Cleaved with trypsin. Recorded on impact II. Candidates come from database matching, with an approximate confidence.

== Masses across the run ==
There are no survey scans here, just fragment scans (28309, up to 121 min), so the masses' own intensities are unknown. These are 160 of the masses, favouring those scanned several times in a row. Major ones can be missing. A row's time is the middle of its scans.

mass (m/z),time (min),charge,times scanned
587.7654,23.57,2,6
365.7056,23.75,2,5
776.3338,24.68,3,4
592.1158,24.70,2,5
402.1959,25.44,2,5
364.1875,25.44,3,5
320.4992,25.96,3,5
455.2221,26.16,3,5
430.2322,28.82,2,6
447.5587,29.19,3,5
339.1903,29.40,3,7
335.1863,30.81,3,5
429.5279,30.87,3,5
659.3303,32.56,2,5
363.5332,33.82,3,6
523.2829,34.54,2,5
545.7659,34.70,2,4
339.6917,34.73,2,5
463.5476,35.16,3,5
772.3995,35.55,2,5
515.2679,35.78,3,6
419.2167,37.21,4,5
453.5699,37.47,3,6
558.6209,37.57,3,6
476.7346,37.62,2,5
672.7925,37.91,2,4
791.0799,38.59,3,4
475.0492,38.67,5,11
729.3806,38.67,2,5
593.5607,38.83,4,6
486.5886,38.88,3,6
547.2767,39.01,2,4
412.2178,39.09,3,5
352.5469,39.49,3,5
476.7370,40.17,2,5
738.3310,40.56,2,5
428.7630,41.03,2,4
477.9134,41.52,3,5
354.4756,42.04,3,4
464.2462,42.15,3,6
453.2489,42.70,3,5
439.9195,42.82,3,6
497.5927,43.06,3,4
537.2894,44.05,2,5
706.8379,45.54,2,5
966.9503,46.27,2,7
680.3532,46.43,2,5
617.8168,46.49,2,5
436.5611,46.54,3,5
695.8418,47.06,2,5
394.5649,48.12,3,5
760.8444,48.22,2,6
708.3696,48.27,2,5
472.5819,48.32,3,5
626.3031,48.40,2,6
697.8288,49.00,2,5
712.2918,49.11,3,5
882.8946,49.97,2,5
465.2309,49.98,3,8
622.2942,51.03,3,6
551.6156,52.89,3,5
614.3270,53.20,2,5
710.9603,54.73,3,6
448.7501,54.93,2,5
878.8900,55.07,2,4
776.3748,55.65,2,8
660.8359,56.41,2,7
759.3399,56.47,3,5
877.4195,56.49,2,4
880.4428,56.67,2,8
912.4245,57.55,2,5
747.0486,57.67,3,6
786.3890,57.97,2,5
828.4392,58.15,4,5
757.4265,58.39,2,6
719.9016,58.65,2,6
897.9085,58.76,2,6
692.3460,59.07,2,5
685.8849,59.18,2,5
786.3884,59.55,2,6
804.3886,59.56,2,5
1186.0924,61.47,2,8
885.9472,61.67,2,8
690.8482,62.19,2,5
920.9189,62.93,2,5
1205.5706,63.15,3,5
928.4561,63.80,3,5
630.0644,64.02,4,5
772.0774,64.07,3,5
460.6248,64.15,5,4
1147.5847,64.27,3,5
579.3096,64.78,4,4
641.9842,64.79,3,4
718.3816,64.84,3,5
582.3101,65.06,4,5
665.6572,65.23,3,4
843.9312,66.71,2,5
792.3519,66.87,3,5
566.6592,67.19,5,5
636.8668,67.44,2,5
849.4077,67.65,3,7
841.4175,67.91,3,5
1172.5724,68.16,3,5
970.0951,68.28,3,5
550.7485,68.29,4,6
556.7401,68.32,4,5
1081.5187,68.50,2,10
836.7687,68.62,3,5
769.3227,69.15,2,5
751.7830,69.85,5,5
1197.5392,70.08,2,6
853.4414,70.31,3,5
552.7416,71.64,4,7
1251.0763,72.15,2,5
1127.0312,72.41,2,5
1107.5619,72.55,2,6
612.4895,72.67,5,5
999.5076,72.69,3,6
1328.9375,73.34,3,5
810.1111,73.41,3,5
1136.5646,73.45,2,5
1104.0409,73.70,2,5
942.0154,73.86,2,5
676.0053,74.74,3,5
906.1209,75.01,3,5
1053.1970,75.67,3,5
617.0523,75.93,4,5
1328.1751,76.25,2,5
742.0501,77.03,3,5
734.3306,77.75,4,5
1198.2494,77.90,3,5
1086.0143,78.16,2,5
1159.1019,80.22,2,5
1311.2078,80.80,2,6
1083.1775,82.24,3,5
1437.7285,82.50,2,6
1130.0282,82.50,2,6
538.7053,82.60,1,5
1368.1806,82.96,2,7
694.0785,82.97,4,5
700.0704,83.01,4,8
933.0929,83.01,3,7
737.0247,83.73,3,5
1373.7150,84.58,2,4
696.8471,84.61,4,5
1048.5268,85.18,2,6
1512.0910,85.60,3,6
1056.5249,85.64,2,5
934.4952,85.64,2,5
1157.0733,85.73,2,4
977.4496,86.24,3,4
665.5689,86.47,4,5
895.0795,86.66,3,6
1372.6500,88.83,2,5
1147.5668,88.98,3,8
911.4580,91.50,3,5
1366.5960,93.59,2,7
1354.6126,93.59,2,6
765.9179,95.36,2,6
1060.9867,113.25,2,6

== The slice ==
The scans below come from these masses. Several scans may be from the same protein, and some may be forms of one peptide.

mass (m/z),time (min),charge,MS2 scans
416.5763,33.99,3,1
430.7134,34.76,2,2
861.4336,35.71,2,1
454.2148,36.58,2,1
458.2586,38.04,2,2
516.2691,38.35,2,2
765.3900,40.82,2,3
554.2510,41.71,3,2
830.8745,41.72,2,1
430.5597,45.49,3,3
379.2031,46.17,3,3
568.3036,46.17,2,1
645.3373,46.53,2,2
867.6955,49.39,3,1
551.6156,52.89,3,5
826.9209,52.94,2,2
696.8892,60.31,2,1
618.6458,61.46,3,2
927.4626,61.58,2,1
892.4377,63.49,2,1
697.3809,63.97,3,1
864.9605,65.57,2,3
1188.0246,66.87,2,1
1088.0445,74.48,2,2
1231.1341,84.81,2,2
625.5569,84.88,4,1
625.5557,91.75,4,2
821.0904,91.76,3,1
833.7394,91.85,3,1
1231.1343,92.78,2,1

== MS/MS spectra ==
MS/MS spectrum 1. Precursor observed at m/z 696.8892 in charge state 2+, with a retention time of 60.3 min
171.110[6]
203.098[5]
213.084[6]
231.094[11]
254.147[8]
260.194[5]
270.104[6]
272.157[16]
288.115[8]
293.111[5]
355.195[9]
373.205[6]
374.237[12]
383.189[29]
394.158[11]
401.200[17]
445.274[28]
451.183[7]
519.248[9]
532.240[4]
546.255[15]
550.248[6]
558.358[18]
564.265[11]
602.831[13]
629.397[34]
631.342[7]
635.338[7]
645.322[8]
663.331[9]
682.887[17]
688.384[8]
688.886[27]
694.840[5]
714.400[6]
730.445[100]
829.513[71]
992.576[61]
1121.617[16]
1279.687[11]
Peak labels:
y7+ 730.445
y8+ 829.513
y9+ 992.576
y6+ 629.397
b4-H2O+ 383.189
y4+ 445.274
y5+ 558.358
b4+ 401.200
b3+ 272.157
y10+ 1121.617
b5-H2O+ 546.255
y11-H2O++ 602.831
y3+ 374.237
b5+ 564.265
y12+ 1279.687
int. TEY 394.158
int. TE 231.094
b6+ 663.331
b3-H2O+ 254.147
b6-H2O+ 645.322
parent-NH3++ 688.384
int. GTEY 451.183
a6+ 635.338
y12-H2O++ 631.342
int. TE-H2O 213.084
a4+ 373.205
b2+ 171.110
y2+ 260.194
int. EY 293.111
Sequence: LGTEYVTAIANLK
Confidence: 99%
Other possibilities: -

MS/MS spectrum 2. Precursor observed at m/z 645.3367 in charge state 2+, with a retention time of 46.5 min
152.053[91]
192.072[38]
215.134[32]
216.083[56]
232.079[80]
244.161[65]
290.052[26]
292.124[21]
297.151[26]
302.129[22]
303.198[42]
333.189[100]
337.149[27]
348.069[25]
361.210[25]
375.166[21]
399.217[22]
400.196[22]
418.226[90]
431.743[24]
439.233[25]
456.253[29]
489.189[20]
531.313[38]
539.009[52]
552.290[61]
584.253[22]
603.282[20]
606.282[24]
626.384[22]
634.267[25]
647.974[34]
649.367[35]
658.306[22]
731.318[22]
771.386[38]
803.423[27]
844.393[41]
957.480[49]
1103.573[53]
Peak labels:
y2+ 333.189
y9++ 552.290
y9+ 1103.573
b9+ 957.480
b8+ 844.393
y6+ 803.423
b7+ 731.318
b3+ 302.129
Sequence: SVDGKEDLIWK
Confidence: 99%
Other possibilities: -

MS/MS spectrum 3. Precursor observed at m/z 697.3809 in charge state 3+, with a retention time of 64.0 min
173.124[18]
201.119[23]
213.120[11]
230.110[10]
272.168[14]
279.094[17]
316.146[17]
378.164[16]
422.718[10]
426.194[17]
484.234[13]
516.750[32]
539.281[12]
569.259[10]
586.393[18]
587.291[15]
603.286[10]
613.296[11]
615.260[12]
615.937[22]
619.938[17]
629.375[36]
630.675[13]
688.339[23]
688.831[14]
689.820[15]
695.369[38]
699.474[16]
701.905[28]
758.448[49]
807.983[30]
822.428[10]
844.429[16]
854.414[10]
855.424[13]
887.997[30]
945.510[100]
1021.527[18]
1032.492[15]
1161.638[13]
Peak labels:
y17++ 945.510
y14++ 758.448
y16++ 887.997
y15++ 807.983
y13++ 701.905
b6+ 688.339
y6+ 586.393
b3+ 316.146
y7+ 699.474
b7+ 844.429
y17+++ 630.675
b7++ 422.718
Sequence: SLDC[Carbamidomethyl]VLRPTEGYLAVAVVK
Confidence: 90%
Other possibilities: -

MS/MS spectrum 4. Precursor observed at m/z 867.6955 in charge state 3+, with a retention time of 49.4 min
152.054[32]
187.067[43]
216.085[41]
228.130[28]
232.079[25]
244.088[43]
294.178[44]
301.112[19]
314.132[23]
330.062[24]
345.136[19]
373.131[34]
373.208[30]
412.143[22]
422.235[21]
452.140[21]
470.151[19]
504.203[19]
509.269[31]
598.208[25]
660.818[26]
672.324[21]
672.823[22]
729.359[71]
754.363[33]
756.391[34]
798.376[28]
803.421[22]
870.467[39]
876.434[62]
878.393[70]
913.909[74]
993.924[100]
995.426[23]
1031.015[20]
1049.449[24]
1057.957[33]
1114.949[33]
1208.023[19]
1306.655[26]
Peak labels:
y17++ 993.924
y16++ 913.909
y7+ 729.359
y15++ 878.393
y8+ 876.434
y2+ 294.178
b3+ 244.088
b4+ 373.131
y18++ 1057.957
y5+ 509.269
y14++ 798.376
b6-NH3+ 598.208
y18-NH3++ 1049.449
y6+ 672.324
y4+ 422.235
b5-NH3+ 470.151
y21++ 1208.023
int. GEN 301.112
Sequence: GEGENQC[Carbamidomethyl]AC[Carbamidomethyl]SSREPYFGYSGAFK
Confidence: 99%
Other possibilities: -

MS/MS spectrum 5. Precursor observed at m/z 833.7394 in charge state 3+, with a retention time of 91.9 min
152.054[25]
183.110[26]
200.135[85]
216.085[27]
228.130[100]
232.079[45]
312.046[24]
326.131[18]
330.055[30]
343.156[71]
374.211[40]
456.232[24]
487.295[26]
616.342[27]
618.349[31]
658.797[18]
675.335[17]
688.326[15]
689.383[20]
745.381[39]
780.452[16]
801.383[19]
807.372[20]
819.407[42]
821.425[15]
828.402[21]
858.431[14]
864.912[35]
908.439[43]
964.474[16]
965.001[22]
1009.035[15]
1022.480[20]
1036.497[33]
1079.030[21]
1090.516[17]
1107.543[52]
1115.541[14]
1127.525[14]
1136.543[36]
Peak labels:
b2+ 228.130
a2+ 200.135
b3+ 343.156
y9+ 1107.543
y7+ 908.439
y3+ 374.211
y6+ 745.381
y19++ 1136.543
y8+ 1036.497
y5+ 616.342
y4+ 487.295
y18++ 1079.030
y17++ 1022.480
b3-NH3+ 326.131
y9-NH3+ 1090.516
b12-NH3++ 688.326
y19-H2O++ 1127.525
Sequence: NLDLNSIIDEVKAQYEEIAQR + a potassium ion in place of a proton (+37.956 Da) (site open)
Confidence: 90%
Other possibilities: -

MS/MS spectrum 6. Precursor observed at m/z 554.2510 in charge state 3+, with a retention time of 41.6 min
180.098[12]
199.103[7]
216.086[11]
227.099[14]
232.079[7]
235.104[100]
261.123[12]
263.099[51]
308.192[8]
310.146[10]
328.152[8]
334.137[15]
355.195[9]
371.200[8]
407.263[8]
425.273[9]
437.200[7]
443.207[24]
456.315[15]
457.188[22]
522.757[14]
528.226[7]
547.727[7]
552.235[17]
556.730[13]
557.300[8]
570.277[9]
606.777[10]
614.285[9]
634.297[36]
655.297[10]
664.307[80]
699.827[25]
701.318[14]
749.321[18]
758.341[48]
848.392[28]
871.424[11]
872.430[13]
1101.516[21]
Peak labels:
a2+ 235.104
y12++ 664.307
b2+ 263.099
y7+ 758.341
y13++ 699.827
y12+++ 443.207
int. PETE 457.188
y10+ 1101.516
b14-NH3++ 749.321
b3+ 334.137
y6+ 701.318
y8+ 871.424
y12-H2O++ 655.297
y11-H2O++ 606.777
int. PETEL 570.277
y5+ 614.285
y3+ 371.200
Sequence: DFAPETELGSNEHSK
Confidence: 99%
Other possibilities: -

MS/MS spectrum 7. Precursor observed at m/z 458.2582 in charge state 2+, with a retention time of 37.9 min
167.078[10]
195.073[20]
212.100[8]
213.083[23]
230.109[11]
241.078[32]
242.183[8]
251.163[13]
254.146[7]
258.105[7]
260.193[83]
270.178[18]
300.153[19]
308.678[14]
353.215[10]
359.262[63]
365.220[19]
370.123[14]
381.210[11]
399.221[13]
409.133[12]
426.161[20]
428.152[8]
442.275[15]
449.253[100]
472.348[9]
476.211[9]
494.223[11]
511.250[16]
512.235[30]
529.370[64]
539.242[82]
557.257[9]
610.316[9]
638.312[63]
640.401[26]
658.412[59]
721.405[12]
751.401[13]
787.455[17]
Peak labels:
parent-H2O++ 449.253
y2+ 260.193
b5-H2O+ 539.242
y5+ 529.370
y3+ 359.262
b6-H2O+ 638.312
y6+ 658.412
b2-NH3+ 241.078
y6-H2O+ 640.401
b4-H2O+ 426.161
int. EGI 300.153
y7+ 787.455
b3-NH3+ 370.123
b7-H2O+ 751.401
int. EGIV 399.221
a2+ 230.109
y4+ 472.348
b5+ 557.257
b2+ 258.105
Sequence: QEEGIVLK
Confidence: 99%
Other possibilities: -

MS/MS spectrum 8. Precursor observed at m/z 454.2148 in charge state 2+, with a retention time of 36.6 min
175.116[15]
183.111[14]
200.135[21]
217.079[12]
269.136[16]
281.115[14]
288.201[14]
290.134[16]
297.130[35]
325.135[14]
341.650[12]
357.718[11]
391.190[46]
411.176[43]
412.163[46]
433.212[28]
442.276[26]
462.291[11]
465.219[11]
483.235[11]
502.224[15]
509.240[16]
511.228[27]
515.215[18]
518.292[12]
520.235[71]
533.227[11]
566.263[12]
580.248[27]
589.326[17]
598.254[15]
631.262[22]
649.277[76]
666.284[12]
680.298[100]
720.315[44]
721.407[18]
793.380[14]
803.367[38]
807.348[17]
Peak labels:
y5+ 680.298
y6+ 793.380
y2+ 281.115
y4+ 566.263
Sequence: NLNREDF
Confidence: 75%
Other possibilities: -

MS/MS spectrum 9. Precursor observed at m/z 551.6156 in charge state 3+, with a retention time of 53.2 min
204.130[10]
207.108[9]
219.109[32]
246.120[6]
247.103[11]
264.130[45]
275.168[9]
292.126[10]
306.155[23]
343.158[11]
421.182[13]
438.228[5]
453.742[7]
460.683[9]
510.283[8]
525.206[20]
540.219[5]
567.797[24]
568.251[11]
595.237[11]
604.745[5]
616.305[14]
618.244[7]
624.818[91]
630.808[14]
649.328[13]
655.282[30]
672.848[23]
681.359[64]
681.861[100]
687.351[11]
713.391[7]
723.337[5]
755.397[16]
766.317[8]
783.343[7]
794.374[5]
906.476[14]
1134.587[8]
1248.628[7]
Peak labels:
y10++ 567.797
y8+ 906.476
y10+ 1134.587
y9++ 510.283
y8++ 453.742
Sequence: FKNEDLTDELSLTK
Confidence: 60%
Other possibilities: -

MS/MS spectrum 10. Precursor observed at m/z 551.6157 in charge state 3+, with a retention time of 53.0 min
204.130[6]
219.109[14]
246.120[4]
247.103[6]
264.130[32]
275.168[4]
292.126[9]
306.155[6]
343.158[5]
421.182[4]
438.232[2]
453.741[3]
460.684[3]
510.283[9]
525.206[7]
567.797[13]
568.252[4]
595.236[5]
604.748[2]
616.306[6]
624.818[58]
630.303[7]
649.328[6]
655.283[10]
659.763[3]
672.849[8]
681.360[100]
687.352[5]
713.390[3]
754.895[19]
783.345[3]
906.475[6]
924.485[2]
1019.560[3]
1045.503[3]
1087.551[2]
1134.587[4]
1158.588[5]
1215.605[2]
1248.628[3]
Peak labels:
y10++ 567.797
y9++ 510.283
y8+ 906.475
y10+ 1134.587
y8++ 453.741
y9+ 1019.560
Sequence: FKNEDLTDELSLTK
Confidence: 60%
Other possibilities: -

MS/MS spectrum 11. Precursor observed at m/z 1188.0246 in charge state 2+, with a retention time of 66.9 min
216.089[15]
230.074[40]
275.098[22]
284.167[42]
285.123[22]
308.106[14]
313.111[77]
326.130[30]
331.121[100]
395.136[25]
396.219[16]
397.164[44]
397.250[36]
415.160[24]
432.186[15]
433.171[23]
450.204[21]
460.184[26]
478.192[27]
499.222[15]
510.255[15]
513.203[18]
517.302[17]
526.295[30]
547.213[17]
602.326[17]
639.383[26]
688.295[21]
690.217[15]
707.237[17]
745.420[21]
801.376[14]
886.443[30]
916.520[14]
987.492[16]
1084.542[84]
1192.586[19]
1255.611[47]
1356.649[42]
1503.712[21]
Peak labels:
b3+ 331.121
y9+ 1084.542
b3-H2O+ 313.111
y11+ 1255.611
y12+ 1356.649
y2+ 284.167
b2+ 230.074
y3+ 397.250
y7+ 886.443
y4+ 526.295
b4+ 478.192
y5+ 639.383
b4-H2O+ 460.184
int. FSC[Carbamidomethyl] 395.136
y13+ 1503.712
int. PTSC[Carbamidomethyl]LE 688.295
b6-H2O+ 707.237
b5-H2O+ 547.213
y8+ 987.492
int. C[Carbamidomethyl]F 308.106
Sequence: DNTFSC[Carbamidomethyl]FFTGNPTSC[Carbamidomethyl]LELHK
Confidence: 99%
Other possibilities: -

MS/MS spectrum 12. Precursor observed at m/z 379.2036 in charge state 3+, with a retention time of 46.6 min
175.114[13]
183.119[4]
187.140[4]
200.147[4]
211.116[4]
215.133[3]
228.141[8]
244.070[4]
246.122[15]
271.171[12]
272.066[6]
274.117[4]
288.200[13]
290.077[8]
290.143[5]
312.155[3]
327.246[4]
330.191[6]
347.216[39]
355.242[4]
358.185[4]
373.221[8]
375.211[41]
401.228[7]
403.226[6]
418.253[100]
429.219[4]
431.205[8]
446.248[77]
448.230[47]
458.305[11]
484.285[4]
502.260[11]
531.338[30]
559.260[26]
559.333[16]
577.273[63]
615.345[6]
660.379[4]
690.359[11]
Peak labels:
a4+ 418.253
b4+ 446.248
y4+ 577.273
y3+ 448.230
b3+ 375.211
a3+ 347.216
a5+ 531.338
y4-H2O+ 559.260
b5+ 559.333
y2+ 288.200
y1+ 175.114
y2-NH3+ 271.171
y5+ 690.359
b2+ 228.141
int. EC[Carbamidomethyl] 290.077
y3-NH3+ 431.205
int. EC[Carbamidomethyl]-H2O 272.066
a2+ 200.147
b4-NH3+ 429.219
b2-NH3+ 211.116
b3-NH3+ 358.185
Sequence: RAFALEC[Carbamidomethyl]IR
Confidence: 99%
Other possibilities: -

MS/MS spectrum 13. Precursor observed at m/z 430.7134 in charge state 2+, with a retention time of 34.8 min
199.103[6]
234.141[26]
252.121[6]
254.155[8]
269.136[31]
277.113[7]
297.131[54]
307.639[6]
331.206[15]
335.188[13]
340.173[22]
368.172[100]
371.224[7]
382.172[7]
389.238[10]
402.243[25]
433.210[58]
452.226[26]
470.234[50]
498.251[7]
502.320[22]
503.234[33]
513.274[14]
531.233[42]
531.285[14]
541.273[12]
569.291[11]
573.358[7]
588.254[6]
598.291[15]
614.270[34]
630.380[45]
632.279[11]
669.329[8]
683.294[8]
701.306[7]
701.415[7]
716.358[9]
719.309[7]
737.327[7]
Peak labels:
y2+ 234.141
Sequence: RDGPGSGSK
Confidence: 35%
Other possibilities: -

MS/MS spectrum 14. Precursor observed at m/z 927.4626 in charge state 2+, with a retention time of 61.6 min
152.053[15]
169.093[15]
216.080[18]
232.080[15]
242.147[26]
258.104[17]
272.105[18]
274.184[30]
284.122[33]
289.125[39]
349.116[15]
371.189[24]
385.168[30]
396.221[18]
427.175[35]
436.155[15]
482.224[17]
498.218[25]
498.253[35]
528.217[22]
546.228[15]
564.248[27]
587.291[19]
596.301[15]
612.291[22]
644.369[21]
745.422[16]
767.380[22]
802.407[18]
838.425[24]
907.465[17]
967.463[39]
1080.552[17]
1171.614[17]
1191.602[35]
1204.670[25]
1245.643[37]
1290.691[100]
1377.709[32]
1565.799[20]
Peak labels:
y11+ 1290.691
y8+ 967.463
y12+ 1377.709
b5+ 564.248
y7+ 838.425
y6+ 767.380
y14+ 1565.799
b2-NH3+ 272.105
y9+ 1080.552
int. C[Carbamidomethyl]ST 349.116
b5-H2O+ 546.228
Sequence: KC[Carbamidomethyl]STSPLLEAC[Carbamidomethyl]AFLTR
Confidence: 90%
Other possibilities: -

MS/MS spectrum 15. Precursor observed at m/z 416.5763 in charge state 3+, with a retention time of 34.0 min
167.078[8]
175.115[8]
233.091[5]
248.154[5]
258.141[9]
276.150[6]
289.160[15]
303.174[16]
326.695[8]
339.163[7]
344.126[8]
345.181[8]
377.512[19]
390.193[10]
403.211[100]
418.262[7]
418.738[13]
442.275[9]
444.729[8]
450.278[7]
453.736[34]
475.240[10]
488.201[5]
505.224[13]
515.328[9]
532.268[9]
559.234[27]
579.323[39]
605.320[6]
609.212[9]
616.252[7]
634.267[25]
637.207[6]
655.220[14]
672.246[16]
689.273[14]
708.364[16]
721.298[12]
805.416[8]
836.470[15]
Peak labels:
b6-NH3+ 579.323
y8+ 836.470
y8++ 418.738
y5+ 515.328
y6++ 326.695
Sequence: LAQVPSHAVVAR
Confidence: 55%
Other possibilities: -

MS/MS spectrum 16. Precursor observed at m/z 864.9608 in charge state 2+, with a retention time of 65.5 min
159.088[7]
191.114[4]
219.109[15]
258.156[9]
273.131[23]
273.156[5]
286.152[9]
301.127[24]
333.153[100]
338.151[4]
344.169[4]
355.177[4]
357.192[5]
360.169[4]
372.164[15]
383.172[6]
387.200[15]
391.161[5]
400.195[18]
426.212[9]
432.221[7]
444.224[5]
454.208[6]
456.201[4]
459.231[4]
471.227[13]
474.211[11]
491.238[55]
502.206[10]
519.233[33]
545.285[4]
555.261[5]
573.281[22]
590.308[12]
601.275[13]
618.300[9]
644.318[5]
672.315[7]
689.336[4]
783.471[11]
Peak labels:
b3+ 387.200
y8+ 783.471
Sequence: LSWTESLEPLQGAVAK
Confidence: 40%
Other possibilities: -

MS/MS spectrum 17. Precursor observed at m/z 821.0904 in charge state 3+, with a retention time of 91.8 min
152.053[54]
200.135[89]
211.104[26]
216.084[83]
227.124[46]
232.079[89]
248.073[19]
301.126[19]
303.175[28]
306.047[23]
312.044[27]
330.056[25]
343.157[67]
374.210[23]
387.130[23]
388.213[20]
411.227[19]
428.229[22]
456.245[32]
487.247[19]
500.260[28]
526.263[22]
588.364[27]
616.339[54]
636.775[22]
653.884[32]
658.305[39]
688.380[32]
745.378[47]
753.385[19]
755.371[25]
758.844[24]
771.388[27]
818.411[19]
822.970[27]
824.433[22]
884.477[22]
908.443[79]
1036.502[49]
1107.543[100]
Compared with scan 5, the neutral mass is about 37.95 Da lighter. The peaks in common include that scan's b3+, y3+, y5+, y6+, y7+, y8+ and y9+.
Peak labels:
y9+ 1107.543
y7+ 908.443
b3+ 343.157
y5+ 616.339
y8+ 1036.502
y6+ 745.378
b4+ 456.245
y2+ 303.175
b2-NH3+ 211.104
y3+ 374.210
b7-NH3+ 753.385
Sequence: NLDLNSIIDEVKAQYEEIAQR
Confidence: 90%
Other possibilities: -

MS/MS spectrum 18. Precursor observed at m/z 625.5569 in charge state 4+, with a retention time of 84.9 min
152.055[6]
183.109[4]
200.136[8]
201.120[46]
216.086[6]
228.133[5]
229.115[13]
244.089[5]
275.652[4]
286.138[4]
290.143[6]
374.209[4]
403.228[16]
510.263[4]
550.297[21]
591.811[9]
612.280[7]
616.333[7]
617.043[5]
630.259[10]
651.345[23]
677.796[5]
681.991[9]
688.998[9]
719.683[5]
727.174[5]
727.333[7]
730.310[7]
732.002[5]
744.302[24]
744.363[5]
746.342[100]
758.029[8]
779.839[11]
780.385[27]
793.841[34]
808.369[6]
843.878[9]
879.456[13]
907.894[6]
Peak labels: no assignments
Sequence: none found

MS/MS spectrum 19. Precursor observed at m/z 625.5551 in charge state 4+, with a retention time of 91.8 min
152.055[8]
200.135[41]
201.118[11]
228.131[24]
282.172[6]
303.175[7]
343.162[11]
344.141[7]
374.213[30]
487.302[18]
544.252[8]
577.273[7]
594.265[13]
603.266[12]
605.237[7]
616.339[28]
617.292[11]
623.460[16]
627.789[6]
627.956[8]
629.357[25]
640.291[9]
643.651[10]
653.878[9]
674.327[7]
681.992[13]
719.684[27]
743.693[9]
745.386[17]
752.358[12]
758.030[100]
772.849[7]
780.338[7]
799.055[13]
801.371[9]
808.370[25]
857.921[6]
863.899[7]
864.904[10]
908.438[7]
Relative to scan 17, this peptide measures about 37.94 Da heavier. The peaks in common include scan 17's b3+, y2+, y3+, y5+, y6+ and y7+.
Peak labels:
y19+++ 758.030
y3+ 374.213
y5+ 616.339
y18+++ 719.684
b2+ 228.131
y4+ 487.302
y6+ 745.386
y17+++ 681.992
b3+ 343.162
b6-NH3+ 640.291
y2+ 303.175
y14+++ 577.273
y7+ 908.438
Sequence: NLDLNSIIDEVKAQYEEIAQR + a calcium ion in place of two protons (+37.947 Da) (site open)
Confidence: 90%
Other possibilities: -

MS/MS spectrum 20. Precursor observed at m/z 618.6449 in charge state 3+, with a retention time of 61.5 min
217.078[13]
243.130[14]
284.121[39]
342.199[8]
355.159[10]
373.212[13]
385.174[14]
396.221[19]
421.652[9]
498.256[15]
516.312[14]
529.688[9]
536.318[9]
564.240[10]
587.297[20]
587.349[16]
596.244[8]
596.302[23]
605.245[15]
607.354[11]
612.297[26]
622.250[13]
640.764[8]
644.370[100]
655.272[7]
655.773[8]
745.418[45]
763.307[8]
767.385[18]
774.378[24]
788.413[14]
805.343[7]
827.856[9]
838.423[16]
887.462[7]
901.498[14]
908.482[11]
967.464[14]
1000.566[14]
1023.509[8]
The same neutral mass as scan 14, in a different charge state and at about the same time. The peaks in common include that scan's b5+, y6+, y7+ and y8+.
Peak labels:
b7+ 774.378
y6+ 767.385
y7+ 838.423
y8+ 967.464
y5+ 607.354
b5+ 564.240
y4+ 536.318
b8+ 887.462
Sequence: KC[Carbamidomethyl]STSPLLEAC[Carbamidomethyl]AFLTR
Confidence: 90%
Other possibilities: -

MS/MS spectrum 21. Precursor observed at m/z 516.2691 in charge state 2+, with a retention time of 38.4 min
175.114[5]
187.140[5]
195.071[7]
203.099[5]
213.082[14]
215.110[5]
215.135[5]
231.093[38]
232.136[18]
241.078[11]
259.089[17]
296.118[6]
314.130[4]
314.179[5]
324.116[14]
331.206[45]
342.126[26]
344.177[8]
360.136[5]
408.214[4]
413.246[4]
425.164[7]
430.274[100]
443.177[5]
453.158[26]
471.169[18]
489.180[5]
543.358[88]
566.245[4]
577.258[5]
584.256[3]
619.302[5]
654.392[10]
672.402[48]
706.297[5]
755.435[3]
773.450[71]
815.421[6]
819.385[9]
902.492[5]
Peak labels:
y4+ 430.274
y5+ 543.358
y6+ 672.402
b2+ 231.093
b3-H2O+ 342.126
b4-H2O+ 471.169
int. EE 259.089
b2-H2O+ 213.082
int. EE-H2O 241.078
y6-H2O+ 654.392
y8+ 902.492
b3+ 360.136
a2+ 203.099
b4+ 489.180
y4-NH3+ 413.246
b5-H2O+ 584.256
Sequence: ETEELALAR
Confidence: 65%
Other possibilities: ETEEALLAR (5%)
The peaks leave doubt about the order of one residue pair.

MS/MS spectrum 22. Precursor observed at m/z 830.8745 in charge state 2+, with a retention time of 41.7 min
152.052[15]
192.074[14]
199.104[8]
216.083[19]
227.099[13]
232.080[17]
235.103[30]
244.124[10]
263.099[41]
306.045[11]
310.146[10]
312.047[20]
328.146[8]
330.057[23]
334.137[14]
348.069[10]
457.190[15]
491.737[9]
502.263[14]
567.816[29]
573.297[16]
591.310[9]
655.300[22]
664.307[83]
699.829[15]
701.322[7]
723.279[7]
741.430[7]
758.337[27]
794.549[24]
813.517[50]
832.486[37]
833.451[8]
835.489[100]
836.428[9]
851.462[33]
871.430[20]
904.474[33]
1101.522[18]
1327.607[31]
The same neutral mass as scan 6, at another charge and at about the same time. Recurring here: that scan's b2+, b3+, y6+, y7+, y8+, y10+, y12++ and y13++.
Peak labels:
y12++ 664.307
b2+ 263.099
y12+ 1327.607
y7+ 758.337
y12-H2O++ 655.300
y8+ 871.430
y10+ 1101.522
y13++ 699.829
int. PETE 457.190
b3+ 334.137
y9-H2O++ 491.737
int. PET 328.146
y6+ 701.322
Sequence: DFAPETELGSNEHSK
Confidence: 90%
Other possibilities: -

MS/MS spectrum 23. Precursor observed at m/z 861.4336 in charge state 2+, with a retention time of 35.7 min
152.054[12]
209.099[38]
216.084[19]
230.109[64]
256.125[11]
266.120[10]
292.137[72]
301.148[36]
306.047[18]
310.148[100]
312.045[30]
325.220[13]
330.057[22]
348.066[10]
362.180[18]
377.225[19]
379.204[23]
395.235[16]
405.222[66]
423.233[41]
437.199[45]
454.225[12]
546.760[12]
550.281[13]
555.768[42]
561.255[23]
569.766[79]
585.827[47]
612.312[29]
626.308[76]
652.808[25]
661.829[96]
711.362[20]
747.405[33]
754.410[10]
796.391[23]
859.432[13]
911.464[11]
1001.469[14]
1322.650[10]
Peak labels:
b12++ 661.829
b10++ 569.766
b11++ 626.308
y2+ 230.109
y3+ 301.148
b10-NH3++ 561.255
b13++ 711.362
b9+ 1001.469
b3+ 325.220
y5-NH3+ 454.225
b7+ 754.410
b12+ 1322.650
Sequence: KPVTEAQSC[Carbamidomethyl]HLAVAPN
Confidence: 99%
Other possibilities: -

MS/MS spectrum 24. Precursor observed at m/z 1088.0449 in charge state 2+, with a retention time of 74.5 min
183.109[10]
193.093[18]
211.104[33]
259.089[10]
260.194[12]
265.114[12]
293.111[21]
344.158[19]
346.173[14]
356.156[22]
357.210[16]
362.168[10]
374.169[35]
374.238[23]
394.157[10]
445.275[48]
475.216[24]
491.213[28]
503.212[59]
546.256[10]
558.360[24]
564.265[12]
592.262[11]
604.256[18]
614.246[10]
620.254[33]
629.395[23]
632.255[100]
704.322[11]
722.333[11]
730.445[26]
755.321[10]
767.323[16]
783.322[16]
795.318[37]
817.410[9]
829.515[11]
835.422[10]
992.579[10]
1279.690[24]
Relative to scan 1, the neutral mass is about 782.31 Da heavier. The peaks in common include scan 1's y3+, y4+, y5+, y6+, y7+, y8+, y9+ and y12+.
Peak labels:
y4+ 445.275
b5+ 620.254
b4+ 491.213
y7+ 730.445
y5+ 558.360
y12+ 1279.690
y3+ 374.238
y6+ 629.395
b3-H2O+ 344.158
b6+ 783.322
y3-NH3+ 357.210
y2+ 260.194
y8+ 829.515
a5+ 592.262
a6+ 755.321
y9+ 992.579
int. TYE 394.157
b3+ 362.168
Sequence: PTYEEYLGTEYVTAIANLK
Confidence: 99%
Other possibilities: -

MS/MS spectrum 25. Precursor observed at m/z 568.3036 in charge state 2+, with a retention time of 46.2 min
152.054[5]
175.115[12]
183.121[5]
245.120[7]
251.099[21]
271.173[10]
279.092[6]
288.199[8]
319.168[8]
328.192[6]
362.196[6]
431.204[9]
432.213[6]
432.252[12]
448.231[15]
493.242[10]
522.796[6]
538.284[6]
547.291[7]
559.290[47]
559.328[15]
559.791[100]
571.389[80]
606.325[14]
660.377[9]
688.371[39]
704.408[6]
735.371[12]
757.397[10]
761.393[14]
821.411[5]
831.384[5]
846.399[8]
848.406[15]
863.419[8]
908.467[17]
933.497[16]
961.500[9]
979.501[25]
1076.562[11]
The same neutral mass as scan 12, at another charge and at about the same time. The peaks in common include that scan's b5+, y1+, y2+ and y3+.
Peak labels:
parent-NH3++ 559.791
parent-H2O++ 559.290
b6+ 688.371
y8+ 979.501
y7+ 908.467
a8+ 933.497
y3+ 448.231
b5+ 559.328
b7+ 848.406
y6+ 761.393
y1+ 175.115
y2-NH3+ 271.173
y3-NH3+ 431.204
b8+ 961.500
a6+ 660.377
y2+ 288.199
b7-NH3+ 831.384
Sequence: RAFALEC[Carbamidomethyl]IR
Confidence: 99%
Other possibilities: -

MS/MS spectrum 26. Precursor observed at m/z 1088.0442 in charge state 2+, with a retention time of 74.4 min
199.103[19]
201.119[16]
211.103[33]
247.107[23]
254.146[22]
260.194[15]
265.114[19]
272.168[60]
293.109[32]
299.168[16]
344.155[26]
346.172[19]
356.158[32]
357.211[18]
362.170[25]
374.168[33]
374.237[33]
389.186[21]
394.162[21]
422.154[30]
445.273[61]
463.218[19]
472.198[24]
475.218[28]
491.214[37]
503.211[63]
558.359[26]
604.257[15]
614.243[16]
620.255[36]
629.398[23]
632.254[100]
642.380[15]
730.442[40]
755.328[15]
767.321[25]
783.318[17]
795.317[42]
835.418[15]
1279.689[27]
The same precursor as scan 24 and at about the same time. The peaks in common include scan 24's b6+, y2+, y3+, y4+, y5+, y6+, y7+ and y12+.
Peak labels:
y4+ 445.273
y7+ 730.442
b4+ 491.214
b5+ 620.255
y3+ 374.237
int. YEE 422.154
y12+ 1279.689
b3-H2O+ 344.155
y5+ 558.359
b3+ 362.170
y6+ 629.398
int. TYE 394.162
a4+ 463.218
y3-NH3+ 357.211
b6+ 783.318
int. IAN 299.168
y2+ 260.194
Sequence: PTYEEYLGTEYVTAIANLK
Confidence: 99%
Other possibilities: -

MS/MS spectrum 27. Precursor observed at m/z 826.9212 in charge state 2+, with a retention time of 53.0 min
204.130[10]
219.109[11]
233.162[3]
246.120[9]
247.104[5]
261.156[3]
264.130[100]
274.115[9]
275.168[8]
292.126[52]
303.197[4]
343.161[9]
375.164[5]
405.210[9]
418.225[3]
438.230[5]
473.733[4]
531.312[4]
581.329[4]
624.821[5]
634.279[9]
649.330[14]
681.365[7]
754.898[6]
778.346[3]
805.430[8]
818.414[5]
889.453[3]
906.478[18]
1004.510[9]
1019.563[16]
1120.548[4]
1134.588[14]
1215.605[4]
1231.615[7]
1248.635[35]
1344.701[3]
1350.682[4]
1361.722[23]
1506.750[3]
Peak labels:
y8+ 906.478
y9+ 1019.563
y10+ 1134.588
b5+ 634.279
y7+ 805.430
parent-NH3++ 818.414
y8-NH3+ 889.453
Sequence: FKNEDLTDELSLTK
Confidence: 85%
Other possibilities: -

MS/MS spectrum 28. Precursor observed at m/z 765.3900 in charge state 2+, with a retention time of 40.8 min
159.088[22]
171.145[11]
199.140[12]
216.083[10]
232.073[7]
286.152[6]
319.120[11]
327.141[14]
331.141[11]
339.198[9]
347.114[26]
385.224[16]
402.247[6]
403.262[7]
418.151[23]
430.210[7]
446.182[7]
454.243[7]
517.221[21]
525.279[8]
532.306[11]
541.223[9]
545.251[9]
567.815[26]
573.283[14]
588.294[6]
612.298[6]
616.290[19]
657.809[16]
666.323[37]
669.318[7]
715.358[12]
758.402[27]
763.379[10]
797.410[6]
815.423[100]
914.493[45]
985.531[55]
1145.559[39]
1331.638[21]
Peak labels:
y7+ 815.423
y9+ 985.531
y8+ 914.493
y10+ 1145.559
y11++ 666.323
y6+ 758.402
int. WC[Carbamidomethyl] 347.114
int. WC[Carbamidomethyl]A 418.151
y11+ 1331.638
int. VWC[Carbamidomethyl]A 517.221
b5+ 616.290
y11-NH3++ 657.809
b3+ 385.224
y10++ 573.283
b6+ 715.358
int. WC[Carbamidomethyl]-CO 319.120
int. C[Carbamidomethyl]AV 331.141
y4+ 532.306
b4+ 545.251
y3+ 403.262
int. C[Carbamidomethyl]A 232.073
int. VWC[Carbamidomethyl] 446.182
y7-H2O+ 797.410
int. PEEQK 612.298
a5+ 588.294
int. VW 286.152
Sequence: VVWC[Carbamidomethyl]AVGPEEQKK
Confidence: 99%
Other possibilities: -

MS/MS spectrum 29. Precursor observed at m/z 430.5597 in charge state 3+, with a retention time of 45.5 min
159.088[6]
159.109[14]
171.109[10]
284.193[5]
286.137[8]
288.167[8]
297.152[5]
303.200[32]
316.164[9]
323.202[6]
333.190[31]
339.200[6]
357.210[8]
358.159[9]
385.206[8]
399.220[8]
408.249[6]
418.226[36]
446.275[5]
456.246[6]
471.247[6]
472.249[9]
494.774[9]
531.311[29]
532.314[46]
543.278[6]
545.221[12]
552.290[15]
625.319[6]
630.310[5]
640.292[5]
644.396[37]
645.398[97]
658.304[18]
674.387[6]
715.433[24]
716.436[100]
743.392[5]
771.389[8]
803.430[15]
The same neutral mass as scan 2, at another charge. Recurring here: scan 2's y2+, y6+ and y9++.
Peak labels:
y2+ 333.190
y9++ 552.290
y6+ 803.430
y8++ 494.774
y2-NH3+ 316.164
y5+ 674.387
y9-H2O++ 543.278
y3+ 446.275
Sequence: SVDGKEDLIWK
Confidence: 90%
Other possibilities: -

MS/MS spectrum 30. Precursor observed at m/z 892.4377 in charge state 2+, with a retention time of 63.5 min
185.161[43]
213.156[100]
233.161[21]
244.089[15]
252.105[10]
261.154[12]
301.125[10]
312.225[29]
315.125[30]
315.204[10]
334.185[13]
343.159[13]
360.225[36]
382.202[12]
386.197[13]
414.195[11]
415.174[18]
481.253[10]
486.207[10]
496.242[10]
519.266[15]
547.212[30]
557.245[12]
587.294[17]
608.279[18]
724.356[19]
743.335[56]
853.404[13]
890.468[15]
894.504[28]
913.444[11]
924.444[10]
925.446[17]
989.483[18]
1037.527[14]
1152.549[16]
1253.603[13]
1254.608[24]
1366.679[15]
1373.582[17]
Peak labels:
b2+ 213.156
y6+ 743.335
y4+ 547.212
b3+ 312.225
y12+ 1373.582
int. PVH 334.185
y8+ 913.444
int. ENGL 414.195
int. PVHF 481.253
Sequence: VIVVGC[Carbamidomethyl]ENGLPVHFDE
Confidence: 90%
Other possibilities: -

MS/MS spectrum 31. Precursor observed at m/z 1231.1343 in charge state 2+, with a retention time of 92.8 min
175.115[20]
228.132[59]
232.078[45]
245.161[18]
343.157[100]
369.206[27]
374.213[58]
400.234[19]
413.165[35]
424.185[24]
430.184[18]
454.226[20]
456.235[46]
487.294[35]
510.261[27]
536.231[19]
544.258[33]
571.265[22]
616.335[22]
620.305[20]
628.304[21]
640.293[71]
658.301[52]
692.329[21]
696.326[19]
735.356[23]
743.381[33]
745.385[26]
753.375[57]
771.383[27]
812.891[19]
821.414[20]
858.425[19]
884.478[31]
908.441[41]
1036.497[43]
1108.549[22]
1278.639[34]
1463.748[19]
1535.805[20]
The same neutral mass as scan 17, at another charge. The peaks in common include that scan's b3+, b4+, y3+, y5+, y6+, y7+ and y8+.
Peak labels:
b3+ 343.157
b6-NH3+ 640.293
b2+ 228.132
y3+ 374.213
b7-NH3+ 753.375
b4+ 456.235
y8+ 1036.497
y7+ 908.441
y4+ 487.294
y6+ 745.385
y5+ 616.335
y19-H2O++ 1108.549
b14-H2O+ 1535.805
y1+ 175.115
y12+ 1463.748
Sequence: NLDLNSIIDEVKAQYEEIAQR
Confidence: 90%
Other possibilities: -

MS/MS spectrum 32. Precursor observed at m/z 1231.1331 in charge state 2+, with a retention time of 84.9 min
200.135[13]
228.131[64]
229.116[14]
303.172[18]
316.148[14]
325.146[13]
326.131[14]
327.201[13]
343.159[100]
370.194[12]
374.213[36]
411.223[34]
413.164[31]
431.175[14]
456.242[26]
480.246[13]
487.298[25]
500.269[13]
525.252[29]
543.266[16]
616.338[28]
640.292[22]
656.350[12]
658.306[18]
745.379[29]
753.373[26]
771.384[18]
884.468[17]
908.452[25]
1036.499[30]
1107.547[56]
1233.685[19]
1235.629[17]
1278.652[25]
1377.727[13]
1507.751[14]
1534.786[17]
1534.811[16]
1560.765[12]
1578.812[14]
Same neutral mass as scan 17, in a different charge state, but 7 min earlier. Recurring here: that scan's b3+, b4+, y2+, y3+, y5+, y6+, y8+ and y9+.
Peak labels:
b3+ 343.159
b2+ 228.131
y9+ 1107.547
y3+ 374.213
y8+ 1036.499
y6+ 745.379
y5+ 616.338
b4+ 456.242
b7-NH3+ 753.373
y4+ 487.298
b6-NH3+ 640.292
y2+ 303.172
y10+ 1235.629
b3-NH3+ 326.131
int. LD 229.116
a2+ 200.135
b3-H2O+ 325.146
y13-H2O+ 1560.765
Sequence: NLDLNSIIDEVKAQYEEIAQR
Confidence: 99%
Other possibilities: -

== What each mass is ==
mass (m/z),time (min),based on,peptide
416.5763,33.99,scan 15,LAQVPSHAVVAR (uncertain)
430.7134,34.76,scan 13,RDGPGSGSK (only a guess)
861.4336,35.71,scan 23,KPVTEAQSC[Carbamidomethyl]HLAVAPN
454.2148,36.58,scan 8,NLNREDF (uncertain)
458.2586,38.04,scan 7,QEEGIVLK
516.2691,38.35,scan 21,ETEELALAR (uncertain)
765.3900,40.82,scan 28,VVWC[Carbamidomethyl]AVGPEEQKK
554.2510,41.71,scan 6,DFAPETELGSNEHSK
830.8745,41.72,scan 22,DFAPETELGSNEHSK
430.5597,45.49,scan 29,SVDGKEDLIWK
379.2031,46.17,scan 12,RAFALEC[Carbamidomethyl]IR
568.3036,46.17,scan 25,RAFALEC[Carbamidomethyl]IR
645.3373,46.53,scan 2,SVDGKEDLIWK
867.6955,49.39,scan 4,GEGENQC[Carbamidomethyl]AC[Carbamidomethyl]SSREPYFGYSGAFK
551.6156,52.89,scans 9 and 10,FKNEDLTDELSLTK (uncertain)
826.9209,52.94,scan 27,FKNEDLTDELSLTK
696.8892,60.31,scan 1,LGTEYVTAIANLK
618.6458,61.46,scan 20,KC[Carbamidomethyl]STSPLLEAC[Carbamidomethyl]AFLTR
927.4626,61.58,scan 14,KC[Carbamidomethyl]STSPLLEAC[Carbamidomethyl]AFLTR
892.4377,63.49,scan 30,VIVVGC[Carbamidomethyl]ENGLPVHFDE
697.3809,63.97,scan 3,SLDC[Carbamidomethyl]VLRPTEGYLAVAVVK
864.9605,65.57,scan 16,LSWTESLEPLQGAVAK (only a guess)
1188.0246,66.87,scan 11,DNTFSC[Carbamidomethyl]FFTGNPTSC[Carbamidomethyl]LELHK
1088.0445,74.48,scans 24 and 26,PTYEEYLGTEYVTAIANLK
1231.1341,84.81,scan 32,NLDLNSIIDEVKAQYEEIAQR
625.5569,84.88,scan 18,unassigned
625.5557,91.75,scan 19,"NLDLNSIIDEVKAQYEEIAQR, carrying a calcium ion in place of two protons (+37.947 Da) at an undetermined site"
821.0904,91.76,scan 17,NLDLNSIIDEVKAQYEEIAQR
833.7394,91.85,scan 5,NLDLNSIIDEVKAQYEEIAQR + a potassium ion in place of a proton (+37.956 Da) (site open)
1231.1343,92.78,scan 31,NLDLNSIIDEVKAQYEEIAQR